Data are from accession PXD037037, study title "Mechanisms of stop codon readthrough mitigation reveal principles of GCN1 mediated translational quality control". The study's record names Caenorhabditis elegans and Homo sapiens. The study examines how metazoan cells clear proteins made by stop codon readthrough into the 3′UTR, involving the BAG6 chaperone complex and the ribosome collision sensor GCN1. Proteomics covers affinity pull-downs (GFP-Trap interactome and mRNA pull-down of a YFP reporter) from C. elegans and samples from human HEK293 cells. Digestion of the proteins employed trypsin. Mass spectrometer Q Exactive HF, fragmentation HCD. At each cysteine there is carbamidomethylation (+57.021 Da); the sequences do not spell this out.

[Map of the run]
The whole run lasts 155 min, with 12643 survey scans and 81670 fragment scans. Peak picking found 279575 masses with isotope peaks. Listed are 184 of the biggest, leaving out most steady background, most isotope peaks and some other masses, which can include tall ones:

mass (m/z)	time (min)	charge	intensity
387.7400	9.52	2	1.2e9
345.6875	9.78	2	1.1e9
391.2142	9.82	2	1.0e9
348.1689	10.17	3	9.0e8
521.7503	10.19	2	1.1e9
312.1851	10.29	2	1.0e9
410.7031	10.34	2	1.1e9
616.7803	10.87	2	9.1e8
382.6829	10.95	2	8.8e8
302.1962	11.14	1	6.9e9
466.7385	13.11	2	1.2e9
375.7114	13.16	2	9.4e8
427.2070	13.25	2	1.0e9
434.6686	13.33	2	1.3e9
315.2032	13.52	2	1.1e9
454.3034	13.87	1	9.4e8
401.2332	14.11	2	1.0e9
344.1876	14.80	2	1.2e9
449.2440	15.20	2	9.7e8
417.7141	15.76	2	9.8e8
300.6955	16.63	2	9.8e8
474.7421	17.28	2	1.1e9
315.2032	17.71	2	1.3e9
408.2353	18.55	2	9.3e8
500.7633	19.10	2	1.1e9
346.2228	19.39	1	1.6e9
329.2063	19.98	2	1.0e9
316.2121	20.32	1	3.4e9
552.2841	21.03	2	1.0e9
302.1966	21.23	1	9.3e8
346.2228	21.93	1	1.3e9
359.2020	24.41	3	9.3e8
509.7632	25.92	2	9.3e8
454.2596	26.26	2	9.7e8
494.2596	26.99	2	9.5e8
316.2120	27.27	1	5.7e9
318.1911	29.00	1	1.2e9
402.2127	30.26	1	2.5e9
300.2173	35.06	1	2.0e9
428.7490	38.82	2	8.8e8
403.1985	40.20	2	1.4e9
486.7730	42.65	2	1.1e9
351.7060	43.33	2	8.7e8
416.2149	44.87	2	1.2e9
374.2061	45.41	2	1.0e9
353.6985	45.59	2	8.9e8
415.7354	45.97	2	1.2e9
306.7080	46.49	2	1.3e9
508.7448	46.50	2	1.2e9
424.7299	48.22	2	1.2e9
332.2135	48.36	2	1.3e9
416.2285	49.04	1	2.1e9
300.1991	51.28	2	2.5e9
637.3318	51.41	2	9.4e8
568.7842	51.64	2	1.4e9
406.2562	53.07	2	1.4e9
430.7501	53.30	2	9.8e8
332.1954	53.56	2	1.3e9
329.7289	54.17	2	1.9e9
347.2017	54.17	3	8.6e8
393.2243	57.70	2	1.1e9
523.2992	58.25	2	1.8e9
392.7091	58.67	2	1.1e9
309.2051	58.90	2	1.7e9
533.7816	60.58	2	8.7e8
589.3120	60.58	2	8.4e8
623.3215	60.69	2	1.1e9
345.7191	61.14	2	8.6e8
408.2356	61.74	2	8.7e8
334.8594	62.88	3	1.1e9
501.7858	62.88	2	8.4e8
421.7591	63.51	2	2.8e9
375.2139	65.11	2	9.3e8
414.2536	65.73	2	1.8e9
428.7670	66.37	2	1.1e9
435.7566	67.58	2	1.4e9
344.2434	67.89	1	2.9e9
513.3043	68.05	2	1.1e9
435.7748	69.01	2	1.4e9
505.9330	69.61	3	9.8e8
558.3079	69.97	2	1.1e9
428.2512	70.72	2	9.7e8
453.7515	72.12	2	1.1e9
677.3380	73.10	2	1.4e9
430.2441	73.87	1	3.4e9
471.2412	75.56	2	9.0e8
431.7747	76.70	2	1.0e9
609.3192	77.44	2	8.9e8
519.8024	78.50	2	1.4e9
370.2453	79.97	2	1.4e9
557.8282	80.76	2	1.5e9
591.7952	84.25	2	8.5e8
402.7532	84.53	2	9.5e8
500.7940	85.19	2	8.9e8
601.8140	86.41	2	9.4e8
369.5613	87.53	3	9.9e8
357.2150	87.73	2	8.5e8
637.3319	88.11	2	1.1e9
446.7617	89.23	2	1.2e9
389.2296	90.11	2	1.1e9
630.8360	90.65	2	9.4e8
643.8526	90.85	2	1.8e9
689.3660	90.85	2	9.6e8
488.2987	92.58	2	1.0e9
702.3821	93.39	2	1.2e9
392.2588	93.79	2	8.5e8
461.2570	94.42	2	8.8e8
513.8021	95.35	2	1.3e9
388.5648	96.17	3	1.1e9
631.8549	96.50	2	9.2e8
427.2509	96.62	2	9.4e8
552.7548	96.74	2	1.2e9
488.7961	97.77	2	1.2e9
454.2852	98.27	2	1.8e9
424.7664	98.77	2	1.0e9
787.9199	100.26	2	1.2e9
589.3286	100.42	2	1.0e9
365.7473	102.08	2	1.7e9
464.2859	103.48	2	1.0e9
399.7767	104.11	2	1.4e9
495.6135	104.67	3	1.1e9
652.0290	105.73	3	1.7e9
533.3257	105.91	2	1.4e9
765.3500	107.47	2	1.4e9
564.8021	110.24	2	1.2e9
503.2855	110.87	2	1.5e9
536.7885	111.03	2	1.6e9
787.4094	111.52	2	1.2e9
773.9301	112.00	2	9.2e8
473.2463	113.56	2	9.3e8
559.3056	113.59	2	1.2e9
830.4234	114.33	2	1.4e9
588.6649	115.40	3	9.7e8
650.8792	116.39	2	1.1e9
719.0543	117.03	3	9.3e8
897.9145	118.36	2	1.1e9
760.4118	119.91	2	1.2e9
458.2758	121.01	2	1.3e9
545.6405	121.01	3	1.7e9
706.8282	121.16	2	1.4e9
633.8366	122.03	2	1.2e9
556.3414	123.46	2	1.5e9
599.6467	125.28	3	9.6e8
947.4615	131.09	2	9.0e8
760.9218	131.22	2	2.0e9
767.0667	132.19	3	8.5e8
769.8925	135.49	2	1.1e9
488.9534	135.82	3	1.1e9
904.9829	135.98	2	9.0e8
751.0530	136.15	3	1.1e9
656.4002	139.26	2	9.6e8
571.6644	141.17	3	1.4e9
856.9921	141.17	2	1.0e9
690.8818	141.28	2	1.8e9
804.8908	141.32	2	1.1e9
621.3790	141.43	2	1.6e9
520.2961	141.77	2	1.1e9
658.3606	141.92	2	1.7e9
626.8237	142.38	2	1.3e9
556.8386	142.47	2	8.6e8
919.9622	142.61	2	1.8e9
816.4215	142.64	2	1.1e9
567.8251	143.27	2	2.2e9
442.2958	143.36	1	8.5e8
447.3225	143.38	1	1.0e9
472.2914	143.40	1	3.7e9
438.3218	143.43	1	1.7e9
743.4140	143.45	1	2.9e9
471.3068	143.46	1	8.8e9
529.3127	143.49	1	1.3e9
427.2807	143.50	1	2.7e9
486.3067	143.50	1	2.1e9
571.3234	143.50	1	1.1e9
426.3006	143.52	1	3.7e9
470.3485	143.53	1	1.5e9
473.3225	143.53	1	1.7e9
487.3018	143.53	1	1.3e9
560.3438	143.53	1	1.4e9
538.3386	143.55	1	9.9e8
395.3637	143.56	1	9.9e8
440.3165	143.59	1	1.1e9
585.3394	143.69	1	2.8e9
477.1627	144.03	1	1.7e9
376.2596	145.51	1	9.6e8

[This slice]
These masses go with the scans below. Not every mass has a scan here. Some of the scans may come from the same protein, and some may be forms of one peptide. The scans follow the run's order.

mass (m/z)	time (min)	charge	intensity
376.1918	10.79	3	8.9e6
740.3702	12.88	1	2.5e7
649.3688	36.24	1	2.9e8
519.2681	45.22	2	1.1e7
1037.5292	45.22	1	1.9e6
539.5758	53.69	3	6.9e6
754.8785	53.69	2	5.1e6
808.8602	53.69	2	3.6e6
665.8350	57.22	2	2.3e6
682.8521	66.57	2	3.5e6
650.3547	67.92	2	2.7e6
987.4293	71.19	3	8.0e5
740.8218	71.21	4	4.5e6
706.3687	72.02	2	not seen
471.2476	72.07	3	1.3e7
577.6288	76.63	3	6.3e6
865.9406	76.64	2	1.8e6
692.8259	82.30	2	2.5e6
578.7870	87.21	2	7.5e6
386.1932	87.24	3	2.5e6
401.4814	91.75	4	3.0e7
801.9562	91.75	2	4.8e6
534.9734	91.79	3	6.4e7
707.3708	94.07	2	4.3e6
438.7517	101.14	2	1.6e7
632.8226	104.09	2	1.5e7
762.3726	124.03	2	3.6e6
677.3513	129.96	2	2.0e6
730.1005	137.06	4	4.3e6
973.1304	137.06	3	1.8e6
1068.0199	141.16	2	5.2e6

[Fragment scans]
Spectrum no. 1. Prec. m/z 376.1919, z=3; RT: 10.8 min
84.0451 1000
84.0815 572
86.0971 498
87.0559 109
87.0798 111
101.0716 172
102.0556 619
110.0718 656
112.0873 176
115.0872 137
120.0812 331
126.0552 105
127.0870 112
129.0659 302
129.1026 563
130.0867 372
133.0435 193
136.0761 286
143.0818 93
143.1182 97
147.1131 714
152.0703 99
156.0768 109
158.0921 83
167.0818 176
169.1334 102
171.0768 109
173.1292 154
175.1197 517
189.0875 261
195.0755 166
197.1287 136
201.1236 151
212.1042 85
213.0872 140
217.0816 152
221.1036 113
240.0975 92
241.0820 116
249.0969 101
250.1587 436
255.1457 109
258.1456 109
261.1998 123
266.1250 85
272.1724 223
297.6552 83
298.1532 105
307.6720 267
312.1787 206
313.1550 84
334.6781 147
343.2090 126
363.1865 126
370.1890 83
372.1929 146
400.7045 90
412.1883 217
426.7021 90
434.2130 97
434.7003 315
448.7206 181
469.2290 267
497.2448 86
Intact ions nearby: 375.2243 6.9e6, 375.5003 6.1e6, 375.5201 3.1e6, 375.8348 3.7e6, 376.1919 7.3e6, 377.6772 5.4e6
Peaks accounted for: 175.1197: y1 +R, 312.1787: y2 +H, 158.0921: y1-NH3, 240.0975: b2-NH3, 101.0716: a1, 370.1890: parent-H2O 3+, 84.0451: immonium E-H2O, 86.0971: immonium L/I, 87.0559: immonium N, 102.0556: immonium E, 110.0718: immonium H, 112.0873: immonium R-NH3
Best hit: QQITNTEHR, 0.80; or another sequence or form, 0.20

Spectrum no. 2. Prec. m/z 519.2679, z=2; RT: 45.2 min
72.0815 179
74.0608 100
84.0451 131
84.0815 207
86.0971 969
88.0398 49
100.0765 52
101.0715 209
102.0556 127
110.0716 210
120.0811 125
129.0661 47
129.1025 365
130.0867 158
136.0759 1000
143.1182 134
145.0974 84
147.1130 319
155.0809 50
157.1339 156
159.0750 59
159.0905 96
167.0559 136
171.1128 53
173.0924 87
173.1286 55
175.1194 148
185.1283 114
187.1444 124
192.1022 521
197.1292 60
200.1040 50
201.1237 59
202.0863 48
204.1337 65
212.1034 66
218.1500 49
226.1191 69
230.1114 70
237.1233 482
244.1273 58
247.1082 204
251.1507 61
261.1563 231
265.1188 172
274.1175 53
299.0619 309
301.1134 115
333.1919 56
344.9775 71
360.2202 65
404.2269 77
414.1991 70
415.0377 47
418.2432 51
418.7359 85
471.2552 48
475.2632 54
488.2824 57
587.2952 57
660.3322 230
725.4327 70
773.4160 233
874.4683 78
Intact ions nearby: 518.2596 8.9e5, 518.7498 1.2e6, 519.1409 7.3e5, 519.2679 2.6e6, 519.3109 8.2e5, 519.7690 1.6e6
Peaks accounted for: 147.1130: y1 +K, 261.1563: y2 +N, 488.2824: y4 +QV, 660.3322: y6 +GD, 773.4160: y7 +L, 874.4683: y8 +T, 265.1188: b2 +YT, 129.1025: y1-H2O, 130.0867: y1-NH3, 244.1273: y2-NH3, 471.2552: y4-NH3, 247.1082: b2-H2O, 237.1233: a2, 143.1182: int(LG-CO), 171.1128: int(LG), 301.1134: int(GDQ), 414.1991: int(LGDQ), 72.0815: immonium V, 74.0608: immonium T, 84.0451: immonium Q-NH3, 84.0815: immonium K-NH3, 86.0971: immonium L/I, 88.0398: immonium D, 101.0715: immonium Q, 136.0759: immonium Y
Best hit: YTLGDQVNK, 0.99

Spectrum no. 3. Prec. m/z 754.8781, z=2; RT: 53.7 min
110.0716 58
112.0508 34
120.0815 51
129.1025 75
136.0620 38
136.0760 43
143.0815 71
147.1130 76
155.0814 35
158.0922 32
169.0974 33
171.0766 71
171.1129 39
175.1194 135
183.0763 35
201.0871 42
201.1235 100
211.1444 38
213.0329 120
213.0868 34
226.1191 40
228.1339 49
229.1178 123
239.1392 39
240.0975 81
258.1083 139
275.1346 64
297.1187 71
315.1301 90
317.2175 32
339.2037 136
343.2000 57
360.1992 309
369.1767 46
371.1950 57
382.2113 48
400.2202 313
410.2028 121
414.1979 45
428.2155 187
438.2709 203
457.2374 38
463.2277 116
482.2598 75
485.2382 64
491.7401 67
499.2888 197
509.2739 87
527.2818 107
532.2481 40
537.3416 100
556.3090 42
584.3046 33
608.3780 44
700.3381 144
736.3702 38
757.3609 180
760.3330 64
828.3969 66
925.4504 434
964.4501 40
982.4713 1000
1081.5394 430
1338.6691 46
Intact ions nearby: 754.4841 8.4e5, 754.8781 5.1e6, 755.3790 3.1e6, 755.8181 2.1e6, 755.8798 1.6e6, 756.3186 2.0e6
Peaks accounted for: 175.1194: y1 +R, 360.1992: y3 +QG, 532.2481: y5 +GD, 700.3381: y7 +PA, 757.3609: y8 +G, 828.3969: y9 +A, 925.4504: y10 +P, 463.2277: y10 2+, 982.4713: y11 +G, 491.7401: y11 2+, 1081.5394: y12 +V, 1338.6691: y15 +SGL, 171.0766: b2 +GP(+15.99), 258.1083: b3 +S, 315.1301: b4 +G, 428.2155: b5 +L, 527.2818: b6 +V, 584.3046: b7 +G, 158.0922: y1-NH3, 240.0975: b3-H2O, 297.1187: b4-H2O, 410.2028: b5-H2O, 509.2739: b6-H2O, 143.0815: a2, 400.2202: a5, 499.2888: a6, 556.3090: a7, 155.0814: int(GP), 169.0974: int(PA), 171.1129: int(GL), 183.0763: int(P(+15.99)S-H2O), 201.0871: int(P(+15.99)S), 226.1191: int(GPA), 371.1950: int(P(+15.99)SGL)
Best hit: GP(+15.99)SGLVGPAGPAGDQGR, 0.75; or another sequence or form, 0.25

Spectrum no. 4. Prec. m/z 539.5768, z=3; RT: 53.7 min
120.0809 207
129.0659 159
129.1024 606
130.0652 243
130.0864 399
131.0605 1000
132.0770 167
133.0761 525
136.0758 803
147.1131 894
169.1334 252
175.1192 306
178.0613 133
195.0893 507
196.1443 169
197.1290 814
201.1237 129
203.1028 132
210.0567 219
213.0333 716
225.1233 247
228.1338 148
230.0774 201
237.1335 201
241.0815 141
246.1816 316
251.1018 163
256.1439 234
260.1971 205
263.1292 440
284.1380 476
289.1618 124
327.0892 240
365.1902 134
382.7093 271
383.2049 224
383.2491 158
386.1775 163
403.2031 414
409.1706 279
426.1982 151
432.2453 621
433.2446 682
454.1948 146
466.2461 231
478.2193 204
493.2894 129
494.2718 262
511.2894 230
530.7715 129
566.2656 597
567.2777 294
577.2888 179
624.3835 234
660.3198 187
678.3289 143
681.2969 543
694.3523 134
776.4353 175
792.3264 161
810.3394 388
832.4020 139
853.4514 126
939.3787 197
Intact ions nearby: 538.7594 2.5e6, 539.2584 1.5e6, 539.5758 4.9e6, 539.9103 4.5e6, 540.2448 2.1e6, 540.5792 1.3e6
Peaks accounted for: 175.1192: y1 +R, 289.1618: y2 +N, 403.2031: y3 +N, 566.2656: y4 +Y, 681.2969: y5 +D, 810.3394: y6 +E, 939.3787: y7 +E, 195.0893: b2 +GH, 478.2193: b4 +PW, 577.2888: b5 +V, 678.3289: b6 +T, 386.1775: y3-NH3, 792.3264: y6-H2O, 660.3198: b6-H2O, 383.2049: int(PWV), 136.0758: immonium Y
Best hit: GHPWVTEEDYNNR, 0.99

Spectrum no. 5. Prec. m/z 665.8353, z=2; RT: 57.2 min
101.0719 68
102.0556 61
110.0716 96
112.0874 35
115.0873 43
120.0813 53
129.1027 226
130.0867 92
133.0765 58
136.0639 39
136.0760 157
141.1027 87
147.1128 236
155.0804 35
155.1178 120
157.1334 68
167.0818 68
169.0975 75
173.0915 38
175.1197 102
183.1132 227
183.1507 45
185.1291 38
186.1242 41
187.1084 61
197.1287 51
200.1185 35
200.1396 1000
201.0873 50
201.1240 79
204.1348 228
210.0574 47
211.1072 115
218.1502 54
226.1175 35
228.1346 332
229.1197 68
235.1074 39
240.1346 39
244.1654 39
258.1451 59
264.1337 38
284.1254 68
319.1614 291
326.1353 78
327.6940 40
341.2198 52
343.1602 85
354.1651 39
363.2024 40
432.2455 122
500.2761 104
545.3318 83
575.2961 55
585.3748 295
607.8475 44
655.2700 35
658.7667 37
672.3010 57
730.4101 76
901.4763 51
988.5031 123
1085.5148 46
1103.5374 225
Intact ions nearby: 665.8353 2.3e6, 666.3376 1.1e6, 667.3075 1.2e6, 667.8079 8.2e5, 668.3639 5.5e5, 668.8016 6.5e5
Peaks accounted for: 147.1128: y1 +K, 204.1348: y2 +G, 319.1614: y3 +D, 432.2455: y4 +I, 545.3318: y5 +L, 730.4101: y7 +GQ, 901.4763: y9 +GN, 988.5031: y10 +S, 1103.5374: y11 +D, 228.1346: b2 +NL, 343.1602: b3 +D, 129.1027: y1-H2O, 130.0867: y1-NH3, 186.1242: y2-H2O, 187.1084: y2-NH3, 1085.5148: y11-H2O, 211.1072: b2-NH3, 326.1353: b3-NH3, 200.1396: a2, 201.1240: int(LD-CO), 229.1197: int(LD), 101.0719: immonium Q
Best hit: NLDSGNGQLIDGK, 0.99

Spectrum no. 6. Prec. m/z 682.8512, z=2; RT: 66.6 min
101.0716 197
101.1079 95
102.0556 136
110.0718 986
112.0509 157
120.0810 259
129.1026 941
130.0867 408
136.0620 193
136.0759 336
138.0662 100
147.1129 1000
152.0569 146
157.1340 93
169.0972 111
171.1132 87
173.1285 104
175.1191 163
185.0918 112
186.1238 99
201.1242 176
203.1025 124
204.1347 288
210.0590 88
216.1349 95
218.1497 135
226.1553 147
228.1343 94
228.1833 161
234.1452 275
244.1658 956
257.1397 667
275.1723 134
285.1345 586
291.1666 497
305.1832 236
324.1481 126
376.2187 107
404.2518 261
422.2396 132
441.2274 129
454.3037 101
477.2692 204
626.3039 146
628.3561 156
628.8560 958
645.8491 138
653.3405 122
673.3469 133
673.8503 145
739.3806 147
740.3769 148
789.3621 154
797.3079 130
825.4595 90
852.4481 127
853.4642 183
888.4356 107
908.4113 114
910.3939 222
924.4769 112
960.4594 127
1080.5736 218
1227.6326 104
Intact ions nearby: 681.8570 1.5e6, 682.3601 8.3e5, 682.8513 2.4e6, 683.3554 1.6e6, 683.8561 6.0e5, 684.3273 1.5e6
Peaks accounted for: 147.1129: y1 +K, 204.1347: y2 +G, 305.1832: y3 +T, 376.2187: y4 +A, 477.2692: y5 +T, 924.4769: y9, 1080.5736: y11 +GV, 1227.6326: y12 +F, 285.1345: b2 +HF, 441.2274: b4 +GV, 626.3039: b6 +GQ, 789.3621: b7 +Y, 888.4356: b8 +V, 129.1026: y1-H2O, 130.0867: y1-NH3, 186.1238: y2-H2O, 324.1481: b3-H2O, 257.1397: a2, 673.8503: parent-H2O 2+, 173.1285: int(VT-CO), 201.1242: int(VT), 101.0716: immonium Q, 101.1079: immonium K, 110.0718: immonium H, 120.0810: immonium F, 136.0759: immonium Y
Best hit: HFGVGQYVTATGK, 0.99

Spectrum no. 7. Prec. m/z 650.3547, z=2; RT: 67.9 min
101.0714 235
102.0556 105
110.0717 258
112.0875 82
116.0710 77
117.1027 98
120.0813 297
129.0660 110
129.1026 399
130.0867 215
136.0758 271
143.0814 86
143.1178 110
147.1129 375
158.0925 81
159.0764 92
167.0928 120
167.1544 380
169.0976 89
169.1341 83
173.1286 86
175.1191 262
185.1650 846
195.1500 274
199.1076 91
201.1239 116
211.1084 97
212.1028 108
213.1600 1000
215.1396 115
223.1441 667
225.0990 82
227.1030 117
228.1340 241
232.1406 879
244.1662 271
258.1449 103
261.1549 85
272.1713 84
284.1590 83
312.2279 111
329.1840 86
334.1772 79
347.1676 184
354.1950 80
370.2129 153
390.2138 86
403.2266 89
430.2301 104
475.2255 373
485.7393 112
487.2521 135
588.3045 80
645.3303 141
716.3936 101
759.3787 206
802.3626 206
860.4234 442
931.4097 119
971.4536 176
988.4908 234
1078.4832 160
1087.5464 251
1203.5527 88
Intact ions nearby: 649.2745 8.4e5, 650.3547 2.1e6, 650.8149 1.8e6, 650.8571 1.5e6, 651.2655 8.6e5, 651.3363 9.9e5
Peaks accounted for: 175.1191: y1 +R, 232.1406: y2 +G, 347.1676: y3 +N(+0.98), 475.2255: y5 +GA, 588.3045: y6 +I, 645.3303: y7 +G, 759.3787: y8 +N, 860.4234: y9 +T, 988.4908: y10 +Q, 1087.5464: y11 +V, 213.1600: b2 +VL, 312.2279: b3 +V, 158.0925: y1-NH3, 971.4536: y10-NH3, 485.7393: y10-H2O 2+, 195.1500: b2-H2O, 185.1650: a2, 129.0660: int(GA), 228.1340: int(VQ), 329.1840: int(VQT), 101.0714: immonium Q, 112.0875: immonium R-NH3
Best hit: VLVQTNGIGAN(+0.98)GR, 0.99

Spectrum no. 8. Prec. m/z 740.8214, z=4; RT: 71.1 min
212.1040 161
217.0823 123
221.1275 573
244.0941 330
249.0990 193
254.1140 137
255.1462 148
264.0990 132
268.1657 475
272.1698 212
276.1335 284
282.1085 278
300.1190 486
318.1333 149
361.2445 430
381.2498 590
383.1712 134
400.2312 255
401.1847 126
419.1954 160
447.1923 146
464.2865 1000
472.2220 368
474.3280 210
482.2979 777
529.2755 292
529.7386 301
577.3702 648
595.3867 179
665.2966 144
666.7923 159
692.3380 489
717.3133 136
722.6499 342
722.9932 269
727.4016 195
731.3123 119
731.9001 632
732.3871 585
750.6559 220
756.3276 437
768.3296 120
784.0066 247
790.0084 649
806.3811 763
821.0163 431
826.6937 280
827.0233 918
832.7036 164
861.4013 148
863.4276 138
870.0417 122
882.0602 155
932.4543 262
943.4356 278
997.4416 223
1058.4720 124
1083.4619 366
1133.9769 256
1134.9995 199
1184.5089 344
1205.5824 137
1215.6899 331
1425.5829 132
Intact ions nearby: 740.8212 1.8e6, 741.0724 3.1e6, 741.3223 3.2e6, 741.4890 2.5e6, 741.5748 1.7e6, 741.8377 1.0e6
Peaks accounted for: 272.1698: y2 +PR, 400.2312: y3 +Q, 529.2755: y4 +E, 692.3380: y5 +Y, 806.3811: y6 +N, 943.4356: y7 +H, 472.2220: y7 2+, 1058.4720: y8 +D, 529.7386: y8 2+, 997.4416: y16 2+, 665.2966: y16 3+, 1083.4619: y18 2+ +GD, 722.6499: y18 3+, 1133.9769: y19 2+ +T, 756.3276: y19 3+, 1184.5089: y20 2+ +T, 790.0084: y20 3+, 832.7036: y21 3+ +Q, 217.0823: b2 +ES, 318.1333: b3 +T, 255.1462: y2-NH3, 300.1190: b3-H2O, 447.1923: b4-H2O
Best hit: ESTFQTTGDVDRYETGDDHNYEQPR, 0.99

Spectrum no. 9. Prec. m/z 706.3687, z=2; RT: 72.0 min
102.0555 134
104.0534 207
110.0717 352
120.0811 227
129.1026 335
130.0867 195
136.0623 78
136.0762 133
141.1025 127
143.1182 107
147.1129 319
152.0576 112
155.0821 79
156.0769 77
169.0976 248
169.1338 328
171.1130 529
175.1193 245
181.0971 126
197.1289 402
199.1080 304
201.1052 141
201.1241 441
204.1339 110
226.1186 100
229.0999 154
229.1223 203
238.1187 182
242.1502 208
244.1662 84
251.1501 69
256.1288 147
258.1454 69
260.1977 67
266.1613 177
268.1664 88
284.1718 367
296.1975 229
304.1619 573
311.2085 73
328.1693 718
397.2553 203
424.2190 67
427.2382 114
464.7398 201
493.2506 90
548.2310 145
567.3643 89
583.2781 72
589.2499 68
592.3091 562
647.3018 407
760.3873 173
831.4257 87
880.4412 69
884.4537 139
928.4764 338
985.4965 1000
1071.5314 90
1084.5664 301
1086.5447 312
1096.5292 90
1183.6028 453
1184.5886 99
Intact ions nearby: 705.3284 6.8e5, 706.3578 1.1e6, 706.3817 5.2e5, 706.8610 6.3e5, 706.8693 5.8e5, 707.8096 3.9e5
Peaks accounted for: 147.1129: y1 +K, 284.1718: y2 +H, 397.2553: y3 +I, 567.3643: y5 +AV, 884.4537: y8 +SDD, 985.4965: y9 +T, 493.2506: y9 2+, 1084.5664: y10 +V, 229.0999: b2 +MP, 328.1693: b3 +V, 427.2382: b4 +V, 129.1026: y1-H2O, 130.0867: y1-NH3, 266.1613: y2-H2O, 201.1052: a2, 296.1975: int(PVV), 104.0534: immonium M, 110.0717: immonium H
Best hit: MPVVTSDDAVIHK, 0.99

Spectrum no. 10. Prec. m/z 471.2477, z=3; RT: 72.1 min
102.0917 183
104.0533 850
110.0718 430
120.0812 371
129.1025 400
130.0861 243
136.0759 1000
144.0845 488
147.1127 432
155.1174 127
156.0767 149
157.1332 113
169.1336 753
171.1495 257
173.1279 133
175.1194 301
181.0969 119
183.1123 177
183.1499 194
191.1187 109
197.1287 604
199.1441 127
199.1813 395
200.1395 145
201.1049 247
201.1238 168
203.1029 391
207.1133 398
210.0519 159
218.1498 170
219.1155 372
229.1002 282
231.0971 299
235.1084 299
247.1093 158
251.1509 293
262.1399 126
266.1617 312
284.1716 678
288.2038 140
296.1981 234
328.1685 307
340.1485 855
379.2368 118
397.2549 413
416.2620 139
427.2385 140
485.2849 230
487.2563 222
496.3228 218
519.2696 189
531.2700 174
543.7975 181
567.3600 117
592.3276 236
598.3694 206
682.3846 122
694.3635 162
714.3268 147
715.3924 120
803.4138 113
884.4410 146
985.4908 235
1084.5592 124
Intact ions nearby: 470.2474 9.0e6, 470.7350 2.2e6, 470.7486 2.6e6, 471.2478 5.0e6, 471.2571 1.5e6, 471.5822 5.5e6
The same neutral mass as scan 9, in a different charge state and at about the same time. Shared peaks include scan 9's b4, y1, y2, y3, y5, y8, y9 and y10.
Peaks accounted for: 147.1127: y1 +K, 284.1716: y2 +H, 397.2549: y3 +I, 496.3228: y4 +V, 567.3600: y5 +A, 682.3846: y6 +D, 884.4410: y8 +SD, 985.4908: y9 +T, 1084.5592: y10 +V, 229.1002: b2 +MP, 328.1685: b3 +V, 427.2385: b4 +V, 129.1025: y1-H2O, 130.0861: y1-NH3, 266.1617: y2-H2O, 201.1049: a2, 296.1981: int(PVV), 104.0533: immonium M, 110.0718: immonium H
Best hit: MPVVTSDDAVIHK, 0.99

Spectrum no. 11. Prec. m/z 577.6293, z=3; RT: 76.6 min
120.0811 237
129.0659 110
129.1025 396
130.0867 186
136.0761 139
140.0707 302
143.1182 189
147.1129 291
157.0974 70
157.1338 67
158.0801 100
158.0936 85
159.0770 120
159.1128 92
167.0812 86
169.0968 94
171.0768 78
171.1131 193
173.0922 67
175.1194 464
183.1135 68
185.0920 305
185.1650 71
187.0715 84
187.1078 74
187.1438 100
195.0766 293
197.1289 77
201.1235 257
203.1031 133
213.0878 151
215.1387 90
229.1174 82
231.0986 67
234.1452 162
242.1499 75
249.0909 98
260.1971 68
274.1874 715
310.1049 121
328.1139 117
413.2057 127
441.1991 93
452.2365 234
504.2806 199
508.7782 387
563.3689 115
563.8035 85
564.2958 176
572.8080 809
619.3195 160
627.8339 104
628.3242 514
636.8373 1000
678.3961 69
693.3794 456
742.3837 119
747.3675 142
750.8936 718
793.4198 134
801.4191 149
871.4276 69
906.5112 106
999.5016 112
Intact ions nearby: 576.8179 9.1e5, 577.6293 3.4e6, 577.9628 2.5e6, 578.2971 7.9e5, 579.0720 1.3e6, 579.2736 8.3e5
Peaks accounted for: 175.1194: y1 +R, 274.1874: y2 +V, 504.2806: y4 +TE, 747.3675: y6 +NE, 452.2365: y7 2+ +R, 508.7782: y8 2+ +L, 572.8080: y9 2+ +Q, 636.8373: y10 2+ +Q, 693.3794: y11 2+ +L, 750.8936: y12 2+ +D, 801.4191: y13 2+ +T, 231.0986: b2 +ET, 158.0936: y1-NH3, 563.8035: y9-H2O 2+, 564.2958: y9-NH3 2+, 627.8339: y10-H2O 2+, 628.3242: y10-NH3 2+, 742.3837: y12-NH3 2+, 213.0878: b2-H2O, 328.1139: b3-H2O, 441.1991: b4-H2O, 203.1031: a2, 201.1235: int(DL-CO), 229.1174: int(DL), 242.1499: int(LQ)
Best hit: ETDLQQLRNETEVR, 0.99

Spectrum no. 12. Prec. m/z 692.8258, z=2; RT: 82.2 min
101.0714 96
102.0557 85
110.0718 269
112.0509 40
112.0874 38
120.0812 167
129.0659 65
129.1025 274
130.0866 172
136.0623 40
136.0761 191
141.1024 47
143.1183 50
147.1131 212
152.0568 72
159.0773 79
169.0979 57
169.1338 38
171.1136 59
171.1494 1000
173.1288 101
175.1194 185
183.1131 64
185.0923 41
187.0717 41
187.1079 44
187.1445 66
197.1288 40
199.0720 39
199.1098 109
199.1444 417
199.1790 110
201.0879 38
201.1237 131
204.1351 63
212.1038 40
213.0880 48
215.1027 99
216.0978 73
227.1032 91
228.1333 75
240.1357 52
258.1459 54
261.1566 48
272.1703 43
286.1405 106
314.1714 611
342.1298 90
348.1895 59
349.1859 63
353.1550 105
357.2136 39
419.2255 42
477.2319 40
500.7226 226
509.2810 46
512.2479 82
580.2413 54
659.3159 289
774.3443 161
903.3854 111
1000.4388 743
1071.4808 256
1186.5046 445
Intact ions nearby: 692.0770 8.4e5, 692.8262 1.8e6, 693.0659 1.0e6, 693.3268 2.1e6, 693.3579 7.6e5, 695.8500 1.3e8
Peaks accounted for: 175.1194: y1 +R, 349.1859: y3 +SS, 512.2479: y4 +Y, 659.3159: y5 +F, 774.3443: y6 +D, 903.3854: y7 +E, 1000.4388: y8 +P, 500.7226: y8 2+, 1071.4808: y9 +A, 1186.5046: y10 +D, 199.1444: b2 +VV, 314.1714: b3 +D, 171.1494: a2, 141.1024: int(AP-CO), 159.0773: int(DA-CO), 169.0979: int(AP), 187.0717: int(DA), 187.1079: int(VD-CO), 199.1098: int(PE-CO), 215.1027: int(VD), 227.1032: int(PE), 286.1405: int(VDA), 342.1298: int(PED), 102.0557: immonium E, 112.0874: immonium R-NH3, 120.0812: immonium F, 136.0761: immonium Y
Best hit: VVDAPEDFYSSR, 0.99

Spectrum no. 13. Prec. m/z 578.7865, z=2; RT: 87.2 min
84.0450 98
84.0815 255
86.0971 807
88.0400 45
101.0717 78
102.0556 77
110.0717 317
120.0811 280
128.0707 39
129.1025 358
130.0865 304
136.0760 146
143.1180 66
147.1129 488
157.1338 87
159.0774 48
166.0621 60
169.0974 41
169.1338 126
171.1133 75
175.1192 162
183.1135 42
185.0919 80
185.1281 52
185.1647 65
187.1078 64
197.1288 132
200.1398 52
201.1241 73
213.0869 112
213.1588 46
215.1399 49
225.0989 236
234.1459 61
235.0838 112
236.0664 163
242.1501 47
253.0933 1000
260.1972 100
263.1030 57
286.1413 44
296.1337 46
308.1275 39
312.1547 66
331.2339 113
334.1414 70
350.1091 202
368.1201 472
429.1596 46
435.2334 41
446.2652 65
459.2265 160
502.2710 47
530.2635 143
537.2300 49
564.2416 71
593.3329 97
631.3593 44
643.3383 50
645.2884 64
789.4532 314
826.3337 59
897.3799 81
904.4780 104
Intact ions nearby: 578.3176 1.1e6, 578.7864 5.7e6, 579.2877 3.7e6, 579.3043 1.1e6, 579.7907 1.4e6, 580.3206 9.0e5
Peaks accounted for: 147.1129: y1 +K, 260.1972: y2 +L, 331.2339: y3 +A, 446.2652: y4 +D, 593.3329: y5 +F, 789.4532: y7 +PV, 904.4780: y8 +D, 253.0933: b2 +DH, 368.1201: b3 +D, 564.2416: b5 +PV, 826.3337: b7 +FD, 897.3799: b8 +A, 129.1025: y1-H2O, 130.0865: y1-NH3, 235.0838: b2-H2O, 350.1091: b3-H2O, 88.0400: a1, 225.0989: a2, 157.1338: int(AL-CO), 169.1338: int(PV-CO), 185.0919: int(DP-CO), 185.1281: int(AL), 197.1288: int(PV), 213.0869: int(DP), 263.1030: int(FD), 312.1547: int(DPV), 334.1414: int(FDA), 459.2265: int(DPVF), 530.2635: int(PVFDA), 84.0815: immonium K-NH3, 86.0971: immonium L/I, 110.0717: immonium H, 120.0811: immonium F
Best hit: DHDPVFDALK, 0.99

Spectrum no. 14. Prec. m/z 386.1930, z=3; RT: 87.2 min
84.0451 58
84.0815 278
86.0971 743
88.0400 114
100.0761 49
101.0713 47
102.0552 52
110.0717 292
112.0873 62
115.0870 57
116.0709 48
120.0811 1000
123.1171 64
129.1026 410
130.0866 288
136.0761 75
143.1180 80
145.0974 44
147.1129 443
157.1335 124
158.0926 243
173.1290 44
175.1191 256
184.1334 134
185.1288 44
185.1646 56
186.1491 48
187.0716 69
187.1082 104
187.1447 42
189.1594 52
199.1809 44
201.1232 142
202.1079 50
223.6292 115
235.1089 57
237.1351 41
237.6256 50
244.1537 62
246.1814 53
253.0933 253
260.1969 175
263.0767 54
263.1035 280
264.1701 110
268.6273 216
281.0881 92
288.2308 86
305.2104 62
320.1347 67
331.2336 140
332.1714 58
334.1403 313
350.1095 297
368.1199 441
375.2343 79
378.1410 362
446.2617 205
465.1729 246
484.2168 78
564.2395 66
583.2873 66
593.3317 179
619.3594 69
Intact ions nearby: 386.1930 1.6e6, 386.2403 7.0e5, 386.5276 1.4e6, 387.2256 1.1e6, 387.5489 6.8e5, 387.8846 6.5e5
The same neutral mass as scan 13, in a different charge state and at about the same time. Recurring here: scan 13's b2, b3, b5, y1, y2, y3, y4 and y5.
Peaks accounted for: 147.1129: y1 +K, 260.1969: y2 +L, 331.2336: y3 +A, 446.2617: y4 +D, 593.3317: y5 +F, 253.0933: b2 +DH, 368.1199: b3 +D, 465.1729: b4 +P, 564.2395: b5 +V, 129.1026: y1-H2O, 130.0866: y1-NH3, 350.1095: b3-H2O, 88.0400: a1, 157.1335: int(AL-CO), 185.1288: int(AL), 187.0716: int(DA), 235.1089: int(FD-CO), 263.1035: int(FD), 334.1403: int(FDA), 84.0815: immonium K-NH3, 86.0971: immonium L/I, 110.0717: immonium H, 120.0811: immonium F
Best hit: DHDPVFDALK, 0.99

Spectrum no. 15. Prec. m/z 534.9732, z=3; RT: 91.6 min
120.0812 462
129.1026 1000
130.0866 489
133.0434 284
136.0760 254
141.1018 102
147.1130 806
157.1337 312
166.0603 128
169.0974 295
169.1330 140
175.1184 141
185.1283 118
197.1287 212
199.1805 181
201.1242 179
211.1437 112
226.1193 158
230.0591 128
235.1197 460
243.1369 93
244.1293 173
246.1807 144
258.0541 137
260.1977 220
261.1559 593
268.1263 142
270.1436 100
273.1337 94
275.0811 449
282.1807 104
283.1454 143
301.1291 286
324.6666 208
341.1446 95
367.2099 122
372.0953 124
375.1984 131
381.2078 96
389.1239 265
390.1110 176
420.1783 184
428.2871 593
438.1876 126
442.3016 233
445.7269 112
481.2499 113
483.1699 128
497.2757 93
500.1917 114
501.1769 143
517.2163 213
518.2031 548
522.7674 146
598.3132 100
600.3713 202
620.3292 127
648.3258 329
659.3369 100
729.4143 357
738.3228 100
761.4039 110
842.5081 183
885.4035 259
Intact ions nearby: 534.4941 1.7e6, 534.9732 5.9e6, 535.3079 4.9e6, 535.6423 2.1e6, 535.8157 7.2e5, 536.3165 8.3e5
Peaks accounted for: 147.1130: y1 +K, 260.1977: y2 +I, 428.2871: y4 +PA, 600.3713: y6 +AT, 729.4143: y7 +E, 497.2757: y13 3+, 211.1437: b2 +IP, 648.3258: b5 +HYH, 324.6666: b5 2+, 761.4039: b6 +L, 381.2078: b6 2+, 129.1026: y1-H2O, 130.0866: y1-NH3, 620.3292: a5, 270.1436: int(ATP), 282.1807: int(PAI), 438.1876: int(HYH), 136.0760: immonium Y
Best hit: IPHYHLLEATPAIK, 0.99

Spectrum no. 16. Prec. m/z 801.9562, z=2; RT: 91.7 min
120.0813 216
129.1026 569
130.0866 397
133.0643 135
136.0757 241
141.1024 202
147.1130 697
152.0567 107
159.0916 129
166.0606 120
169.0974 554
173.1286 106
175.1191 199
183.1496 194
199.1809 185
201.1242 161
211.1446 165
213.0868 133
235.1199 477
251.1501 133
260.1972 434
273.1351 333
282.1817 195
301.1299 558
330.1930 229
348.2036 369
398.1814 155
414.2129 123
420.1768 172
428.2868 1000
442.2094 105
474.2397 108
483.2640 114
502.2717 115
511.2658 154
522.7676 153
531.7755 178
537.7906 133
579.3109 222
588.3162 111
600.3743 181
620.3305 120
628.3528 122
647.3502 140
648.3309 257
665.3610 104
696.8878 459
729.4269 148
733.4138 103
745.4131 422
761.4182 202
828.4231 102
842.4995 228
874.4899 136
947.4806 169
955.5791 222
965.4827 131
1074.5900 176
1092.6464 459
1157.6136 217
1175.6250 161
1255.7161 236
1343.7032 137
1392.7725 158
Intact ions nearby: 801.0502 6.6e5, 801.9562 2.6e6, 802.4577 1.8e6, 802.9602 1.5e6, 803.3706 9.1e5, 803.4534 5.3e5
Same neutral mass as scan 15, in a different charge state and at about the same time. Shared peaks include scan 15's b2, b5, b6, y1, y2, y4, y6 and y7.
Peaks accounted for: 147.1130: y1 +K, 260.1972: y2 +I, 428.2868: y4 +PA, 600.3743: y6 +AT, 729.4269: y7 +E, 842.4995: y8 +L, 955.5791: y9 +L, 1092.6464: y10 +H, 1255.7161: y11 +Y, 628.3528: y11 2+, 1392.7725: y12 +H, 696.8878: y12 2+, 745.4131: y13 2+ +P, 211.1446: b2 +IP, 348.2036: b3 +H, 511.2658: b4 +Y, 648.3309: b5 +H, 761.4182: b6 +L, 874.4899: b7 +L, 502.2717: b8 2+ +E, 1074.5900: b9 +A, 537.7906: b9 2+, 1175.6250: b10 +T, 588.3162: b10 2+, 1343.7032: b12 +PA, 129.1026: y1-H2O, 130.0866: y1-NH3, 330.1930: b3-H2O, 1157.6136: b10-H2O, 579.3109: b10-H2O 2+, 183.1496: a2, 620.3305: a5, 733.4138: a6, 141.1024: int(PA-CO), 169.0974: int(PA), 235.1199: int(PH), 251.1501: int(HL), 273.1351: int(HY-CO), 282.1817: int(PAI), 301.1299: int(HY), 398.1814: int(PHY), 414.2129: int(YHL), 136.0757: immonium Y
Best hit: IPHYHLLEATPAIK, 0.99

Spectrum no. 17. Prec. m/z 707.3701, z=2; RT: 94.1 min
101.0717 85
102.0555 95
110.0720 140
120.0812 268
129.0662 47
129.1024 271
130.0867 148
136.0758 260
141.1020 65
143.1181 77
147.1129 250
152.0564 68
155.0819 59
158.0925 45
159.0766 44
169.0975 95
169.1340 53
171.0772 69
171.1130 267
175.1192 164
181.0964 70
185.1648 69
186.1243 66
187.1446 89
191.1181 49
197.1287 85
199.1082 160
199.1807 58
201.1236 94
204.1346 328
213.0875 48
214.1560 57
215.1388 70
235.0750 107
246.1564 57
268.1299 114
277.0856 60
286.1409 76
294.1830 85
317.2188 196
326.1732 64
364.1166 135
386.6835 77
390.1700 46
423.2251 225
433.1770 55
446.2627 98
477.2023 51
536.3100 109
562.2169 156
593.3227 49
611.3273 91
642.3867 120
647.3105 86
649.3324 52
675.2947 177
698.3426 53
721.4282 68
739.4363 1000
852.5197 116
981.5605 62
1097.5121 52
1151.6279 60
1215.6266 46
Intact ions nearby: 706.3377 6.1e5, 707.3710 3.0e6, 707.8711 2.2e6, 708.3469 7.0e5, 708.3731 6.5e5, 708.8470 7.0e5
Peaks accounted for: none
Best hit: no peptide assigned

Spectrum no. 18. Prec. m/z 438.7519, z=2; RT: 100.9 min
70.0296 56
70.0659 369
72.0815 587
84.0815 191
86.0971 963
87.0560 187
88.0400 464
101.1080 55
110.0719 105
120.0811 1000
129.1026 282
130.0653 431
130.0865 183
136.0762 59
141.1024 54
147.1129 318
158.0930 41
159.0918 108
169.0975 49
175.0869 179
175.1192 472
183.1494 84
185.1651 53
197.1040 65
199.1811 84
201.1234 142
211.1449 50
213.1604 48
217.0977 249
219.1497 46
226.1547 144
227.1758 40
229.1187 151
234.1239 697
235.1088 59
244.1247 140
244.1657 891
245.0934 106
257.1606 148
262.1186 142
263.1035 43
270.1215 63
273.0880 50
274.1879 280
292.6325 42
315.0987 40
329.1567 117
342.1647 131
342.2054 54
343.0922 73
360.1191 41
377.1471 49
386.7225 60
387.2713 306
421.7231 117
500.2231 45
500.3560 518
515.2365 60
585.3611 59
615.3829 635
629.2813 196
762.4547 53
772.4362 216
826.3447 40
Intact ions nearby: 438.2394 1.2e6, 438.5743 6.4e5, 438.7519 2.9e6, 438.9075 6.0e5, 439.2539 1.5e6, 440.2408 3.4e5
Peaks accounted for: 175.1192: y1 +R, 274.1879: y2 +V, 387.2713: y3 +I, 500.3560: y4 +L, 615.3829: y5 +D, 762.4547: y6 +F, 262.1186: b2 +NF, 377.1471: b3 +D, 158.0930: y1-NH3, 257.1606: y2-NH3, 245.0934: b2-NH3, 360.1191: b3-NH3, 87.0560: a1, 234.1239: a2, 185.1651: int(IV-CO), 199.1811: int(LI-CO), 201.1234: int(DL-CO), 213.1604: int(IV), 227.1758: int(LI), 229.1187: int(DL), 235.1088: int(FD-CO), 263.1035: int(FD), 342.2054: int(DLI), 72.0815: immonium V, 86.0971: immonium L/I, 88.0400: immonium D, 120.0811: immonium F
Best hit: NFDLIVR, 0.99
Probably mixed in: GRDWNVDLIPK [z=3] - 147.1129: y1, 244.1657: y2, 329.1567: b3, 515.2365: b4, 585.3611: y5, 629.2813: b5

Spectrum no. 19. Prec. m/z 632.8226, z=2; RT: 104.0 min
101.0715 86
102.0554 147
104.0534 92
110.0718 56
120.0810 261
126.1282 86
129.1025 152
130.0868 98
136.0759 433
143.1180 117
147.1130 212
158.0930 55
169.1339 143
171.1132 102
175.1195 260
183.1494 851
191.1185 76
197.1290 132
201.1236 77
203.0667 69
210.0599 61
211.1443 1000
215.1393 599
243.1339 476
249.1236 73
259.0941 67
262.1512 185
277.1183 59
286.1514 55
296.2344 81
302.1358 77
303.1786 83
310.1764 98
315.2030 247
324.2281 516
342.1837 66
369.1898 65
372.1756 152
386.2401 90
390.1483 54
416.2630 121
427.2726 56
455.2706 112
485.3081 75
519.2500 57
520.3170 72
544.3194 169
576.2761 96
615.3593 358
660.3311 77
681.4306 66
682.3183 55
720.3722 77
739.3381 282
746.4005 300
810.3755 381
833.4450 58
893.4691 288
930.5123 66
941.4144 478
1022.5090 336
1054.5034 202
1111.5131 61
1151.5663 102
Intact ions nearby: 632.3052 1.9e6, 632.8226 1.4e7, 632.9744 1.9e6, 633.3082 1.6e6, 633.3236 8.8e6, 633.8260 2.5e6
Peaks accounted for: 175.1195: y1 +R, 303.1786: y2 +Q, 416.2630: y3 +L, 544.3194: y4 +Q, 615.3593: y5 +A, 746.4005: y6 +M, 893.4691: y7 +F, 1022.5090: y8 +E, 1151.5663: y9 +E, 576.2761: y9 2+, 243.1339: b2 +LE, 372.1756: b3 +E, 519.2500: b4 +F, 158.0930: y1-NH3, 286.1514: y2-NH3, 215.1393: a2, 101.0715: immonium Q, 102.0554: immonium E, 104.0534: immonium M, 120.0810: immonium F
Best hit: LEEFMAQLQR, 0.99

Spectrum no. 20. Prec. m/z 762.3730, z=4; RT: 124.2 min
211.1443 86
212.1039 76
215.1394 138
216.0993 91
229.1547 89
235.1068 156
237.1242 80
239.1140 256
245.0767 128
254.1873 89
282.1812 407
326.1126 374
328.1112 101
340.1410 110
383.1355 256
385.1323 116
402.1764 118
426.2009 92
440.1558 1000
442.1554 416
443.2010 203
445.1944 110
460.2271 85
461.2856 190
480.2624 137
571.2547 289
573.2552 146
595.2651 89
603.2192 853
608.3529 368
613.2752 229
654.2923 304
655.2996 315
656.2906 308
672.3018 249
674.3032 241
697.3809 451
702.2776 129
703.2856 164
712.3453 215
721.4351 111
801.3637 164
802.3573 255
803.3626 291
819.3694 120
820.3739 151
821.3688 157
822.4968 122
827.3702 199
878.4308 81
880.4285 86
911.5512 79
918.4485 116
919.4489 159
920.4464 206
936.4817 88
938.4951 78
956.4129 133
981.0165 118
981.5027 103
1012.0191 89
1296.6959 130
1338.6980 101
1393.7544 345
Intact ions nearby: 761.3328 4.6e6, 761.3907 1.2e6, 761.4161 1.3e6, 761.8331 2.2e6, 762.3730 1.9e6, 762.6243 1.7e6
Peaks accounted for: 461.2856: y4, 608.3529: y5 +F, 721.4351: y6 +L, 822.4968: y7 +T, 1296.6959: y11, 1393.7544: y12 +P, 697.3809: y12 2+, 981.0165: y17 2+, 239.1140: b2 +HT, 402.1764: b3 +Y, 613.2752: b6 +PGG, 712.3453: b7 +V, 827.3702: b8 +D, 956.4129: b9 +E, 595.2651: b6-H2O, 212.1039: int(PGG), 426.2009: int(PGGVD)
Best hit: HTYPGGVDEETIESHPPTFETLFGTRK selected as M+1, 0.99

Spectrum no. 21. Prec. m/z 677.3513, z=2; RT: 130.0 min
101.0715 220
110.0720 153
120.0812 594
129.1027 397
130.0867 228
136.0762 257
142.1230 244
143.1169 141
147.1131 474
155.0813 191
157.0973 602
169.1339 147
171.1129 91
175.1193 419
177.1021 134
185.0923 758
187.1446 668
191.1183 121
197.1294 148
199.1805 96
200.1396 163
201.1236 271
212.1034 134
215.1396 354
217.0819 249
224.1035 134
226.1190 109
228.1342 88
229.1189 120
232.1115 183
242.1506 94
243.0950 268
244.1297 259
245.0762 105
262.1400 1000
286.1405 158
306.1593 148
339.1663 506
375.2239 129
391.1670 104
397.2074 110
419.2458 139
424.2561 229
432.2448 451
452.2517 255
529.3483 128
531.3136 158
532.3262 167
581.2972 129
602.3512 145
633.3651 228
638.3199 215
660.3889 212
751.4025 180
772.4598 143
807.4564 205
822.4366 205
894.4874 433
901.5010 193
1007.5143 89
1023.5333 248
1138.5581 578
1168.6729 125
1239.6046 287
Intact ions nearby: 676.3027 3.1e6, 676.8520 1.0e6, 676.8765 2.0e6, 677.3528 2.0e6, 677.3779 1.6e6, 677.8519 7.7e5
Peaks accounted for: none
Best hit: not identified

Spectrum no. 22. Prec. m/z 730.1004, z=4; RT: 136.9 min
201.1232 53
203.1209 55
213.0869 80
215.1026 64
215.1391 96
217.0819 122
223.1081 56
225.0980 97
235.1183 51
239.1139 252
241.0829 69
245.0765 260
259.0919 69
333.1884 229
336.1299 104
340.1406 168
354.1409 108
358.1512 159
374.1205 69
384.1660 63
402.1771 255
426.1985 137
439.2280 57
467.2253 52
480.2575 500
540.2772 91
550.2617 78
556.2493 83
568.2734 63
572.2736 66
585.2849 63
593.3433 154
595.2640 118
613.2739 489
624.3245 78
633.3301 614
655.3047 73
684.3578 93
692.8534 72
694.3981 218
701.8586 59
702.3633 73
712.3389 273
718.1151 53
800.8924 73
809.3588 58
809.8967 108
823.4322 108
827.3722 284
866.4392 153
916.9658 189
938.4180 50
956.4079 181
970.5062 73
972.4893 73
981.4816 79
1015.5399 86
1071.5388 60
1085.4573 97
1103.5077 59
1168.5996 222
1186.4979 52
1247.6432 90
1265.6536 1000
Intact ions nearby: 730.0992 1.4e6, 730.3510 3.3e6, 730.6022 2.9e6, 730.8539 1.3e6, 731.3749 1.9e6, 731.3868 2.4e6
Peaks accounted for: 333.1884: y3 +GTR, 480.2575: y4 +F, 593.3433: y5 +L, 694.3981: y6 +T, 823.4322: y7 +E, 970.5062: y8 +F, 1071.5388: y9 +T, 1168.5996: y10 +P, 1265.6536: y11 +P, 633.3301: y11 2+, 701.8586: y12 2+ +H, 809.8967: y14 2+ +ES, 540.2772: y14 3+, 866.4392: y15 2+ +I, 916.9658: y16 2+ +T, 981.4816: y17 2+ +E, 1103.5077: y19 2+ +DE, 239.1139: b2 +HT, 402.1771: b3 +Y, 556.2493: b5 +PG, 613.2739: b6 +G, 712.3389: b7 +V, 827.3722: b8 +D, 956.4079: b9 +E, 1085.4573: b10 +E, 1186.4979: b11 +T, 1247.6432: y11-H2O, 624.3245: y11-H2O 2+, 692.8534: y12-H2O 2+, 800.8924: y14-H2O 2+, 972.4893: y17-H2O 2+, 384.1660: b3-H2O, 595.2640: b6-H2O, 809.3588: b8-H2O, 938.4180: b9-H2O, 215.1026: int(VD), 215.1391: int(TI), 217.0819: int(ES), 225.0980: int(SH), 235.1183: int(HP), 241.0829: int(EE-H2O), 245.0765: int(DE), 259.0919: int(EE), 336.1299: int(ESH-H2O), 354.1409: int(ESH), 374.1205: int(DEE), 426.1985: int(PGGVD), 467.2253: int(IESH), 572.2736: int(PPTFE), 702.3633: y12 2+ 13C
Best hit: HTYPGGVDEETIESHPPTFETLFGTR, 0.99

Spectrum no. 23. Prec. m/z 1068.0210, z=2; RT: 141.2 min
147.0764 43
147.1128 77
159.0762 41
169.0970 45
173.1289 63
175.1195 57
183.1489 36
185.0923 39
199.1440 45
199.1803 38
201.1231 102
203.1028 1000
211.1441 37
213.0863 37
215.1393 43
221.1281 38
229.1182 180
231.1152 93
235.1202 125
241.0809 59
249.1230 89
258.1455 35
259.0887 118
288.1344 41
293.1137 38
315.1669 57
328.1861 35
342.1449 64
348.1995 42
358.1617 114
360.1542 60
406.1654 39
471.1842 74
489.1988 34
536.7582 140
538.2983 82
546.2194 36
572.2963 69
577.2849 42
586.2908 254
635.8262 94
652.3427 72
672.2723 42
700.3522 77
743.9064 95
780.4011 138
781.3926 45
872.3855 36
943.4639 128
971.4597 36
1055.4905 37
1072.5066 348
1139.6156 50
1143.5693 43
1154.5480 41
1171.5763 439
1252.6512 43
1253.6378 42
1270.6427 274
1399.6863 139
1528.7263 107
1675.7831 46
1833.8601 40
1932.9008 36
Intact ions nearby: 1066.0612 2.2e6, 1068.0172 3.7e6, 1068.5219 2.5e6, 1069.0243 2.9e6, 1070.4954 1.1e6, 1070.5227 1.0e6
Peaks accounted for: 203.1028: y2 +PS, 201.1231: b2 +SL, 538.2983: b5 +SLH, 652.3427: b6 +N, 780.4011: b7 +Q, 943.4639: b8 +Y, 1072.5066: b9 +E, 536.7582: b9 2+, 1171.5763: b10 +V, 586.2908: b10 2+, 1270.6427: b11 +V, 635.8262: b11 2+, 1399.6863: b12 +E, 700.3522: b12 2+, 1528.7263: b13 +E, 1675.7831: b14 +F, 1833.8601: b16 +TG, 185.0923: y2-H2O, 1154.5480: b10-NH3, 577.2849: b10-H2O 2+, 173.1289: a2, 159.0762: int(TG), 199.1440: int(VV), 221.1281: int(FT-CO), 229.1182: int(EV), 231.1152: int(FT-H2O), 249.1230: int(FT), 258.1455: int(TGV), 293.1137: int(YE), 328.1861: int(EVV), 358.1617: int(VEE)
Best hit: SLSLHNQYEVVEEFTGVPS, 0.99

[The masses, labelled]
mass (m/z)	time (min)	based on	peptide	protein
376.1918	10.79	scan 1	QQITNTEHR (uncertain)	eat-3, if the peptide is right
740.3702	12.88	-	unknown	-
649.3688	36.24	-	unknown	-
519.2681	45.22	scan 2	YTLGDQVNK	hil-5
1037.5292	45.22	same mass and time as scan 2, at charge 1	YTLGDQVNK	hil-5
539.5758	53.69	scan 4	GHPWVTEEDYNNR	fat-2
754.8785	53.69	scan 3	GP(+15.99)SGLVGPAGPAGDQGR (uncertain)	col-8, if the peptide is right
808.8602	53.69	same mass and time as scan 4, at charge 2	GHPWVTEEDYNNR	fat-2
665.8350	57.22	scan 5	NLDSGNGQLIDGK	Regulator of microtubule dynamics protein 1 (O62216)
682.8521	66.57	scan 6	HFGVGQYVTATGK	mrps-18C
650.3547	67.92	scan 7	VLVQTNGIGAN(+0.98)GR	hil-5
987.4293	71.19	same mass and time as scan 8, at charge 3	ESTFQTTGDVDRYETGDDHNYEQPR	ctl-1
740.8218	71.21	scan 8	ESTFQTTGDVDRYETGDDHNYEQPR	ctl-1
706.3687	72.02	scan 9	MPVVTSDDAVIHK	Regulator of microtubule dynamics protein 1 (O62216)
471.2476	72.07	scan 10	MPVVTSDDAVIHK	Regulator of microtubule dynamics protein 1 (O62216)
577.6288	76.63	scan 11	ETDLQQLRNETEVR	eat-3
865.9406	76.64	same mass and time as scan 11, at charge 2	ETDLQQLRNETEVR	eat-3
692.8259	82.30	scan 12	VVDAPEDFYSSR	Fcf2 pre-rRNA processing C-terminal domain-containing protein (Q9N4U1)
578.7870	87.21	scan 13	DHDPVFDALK	eat-3
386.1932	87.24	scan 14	DHDPVFDALK	eat-3
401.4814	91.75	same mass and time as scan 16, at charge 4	IPHYHLLEATPAIK	fat-2
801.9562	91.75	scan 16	IPHYHLLEATPAIK	fat-2
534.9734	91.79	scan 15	IPHYHLLEATPAIK	fat-2
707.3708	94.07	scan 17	unknown	-
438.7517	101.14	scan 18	NFDLIVR	Regulator of microtubule dynamics protein 1 (O62216)
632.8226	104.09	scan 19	LEEFMAQLQR	eat-3
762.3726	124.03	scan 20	HTYPGGVDEETIESHPPTFETLFGTRK selected as M+1	col-8
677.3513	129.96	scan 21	unknown	-
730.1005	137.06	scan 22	HTYPGGVDEETIESHPPTFETLFGTR	col-8
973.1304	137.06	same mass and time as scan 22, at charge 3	HTYPGGVDEETIESHPPTFETLFGTR	col-8
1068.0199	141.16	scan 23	SLSLHNQYEVVEEFTGVPS	col-81

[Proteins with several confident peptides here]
- Scans 2 and 7: 2 peptides of Histone H1.5 (hil-5, O01833). These scans cover residues 71-79 and 96-108 of its 225 residues.
- Scans 4, 15 and 16: 2 peptides of Delta(12) fatty acid desaturase fat-2 (fat-2, G5EGA5). These scans cover residues 144-156 and 305-318 of its 376 residues.
- Scans 5, 9, 10 and 18: 3 peptides of Regulator of microtubule dynamics protein 1 (CELE_F33H2.6, O62216). These scans cover residues 49-61, 64-70 and 272-284 of its 301 residues.
- Scans 11, 13, 14 and 19: 3 peptides of Dynamin-like GTPase OPA1, mitochondrial (eat-3, Q18965). These scans cover residues 352-365, 693-702 and 952-961 of its 964 residues. Scan 1 may belong here too.
- Scans 20 and 22: 2 peptides of Cuticle collagen 8 (col-8, P18833). These scans cover residues 48-74 of its 282 residues. Scan 3 may belong here too.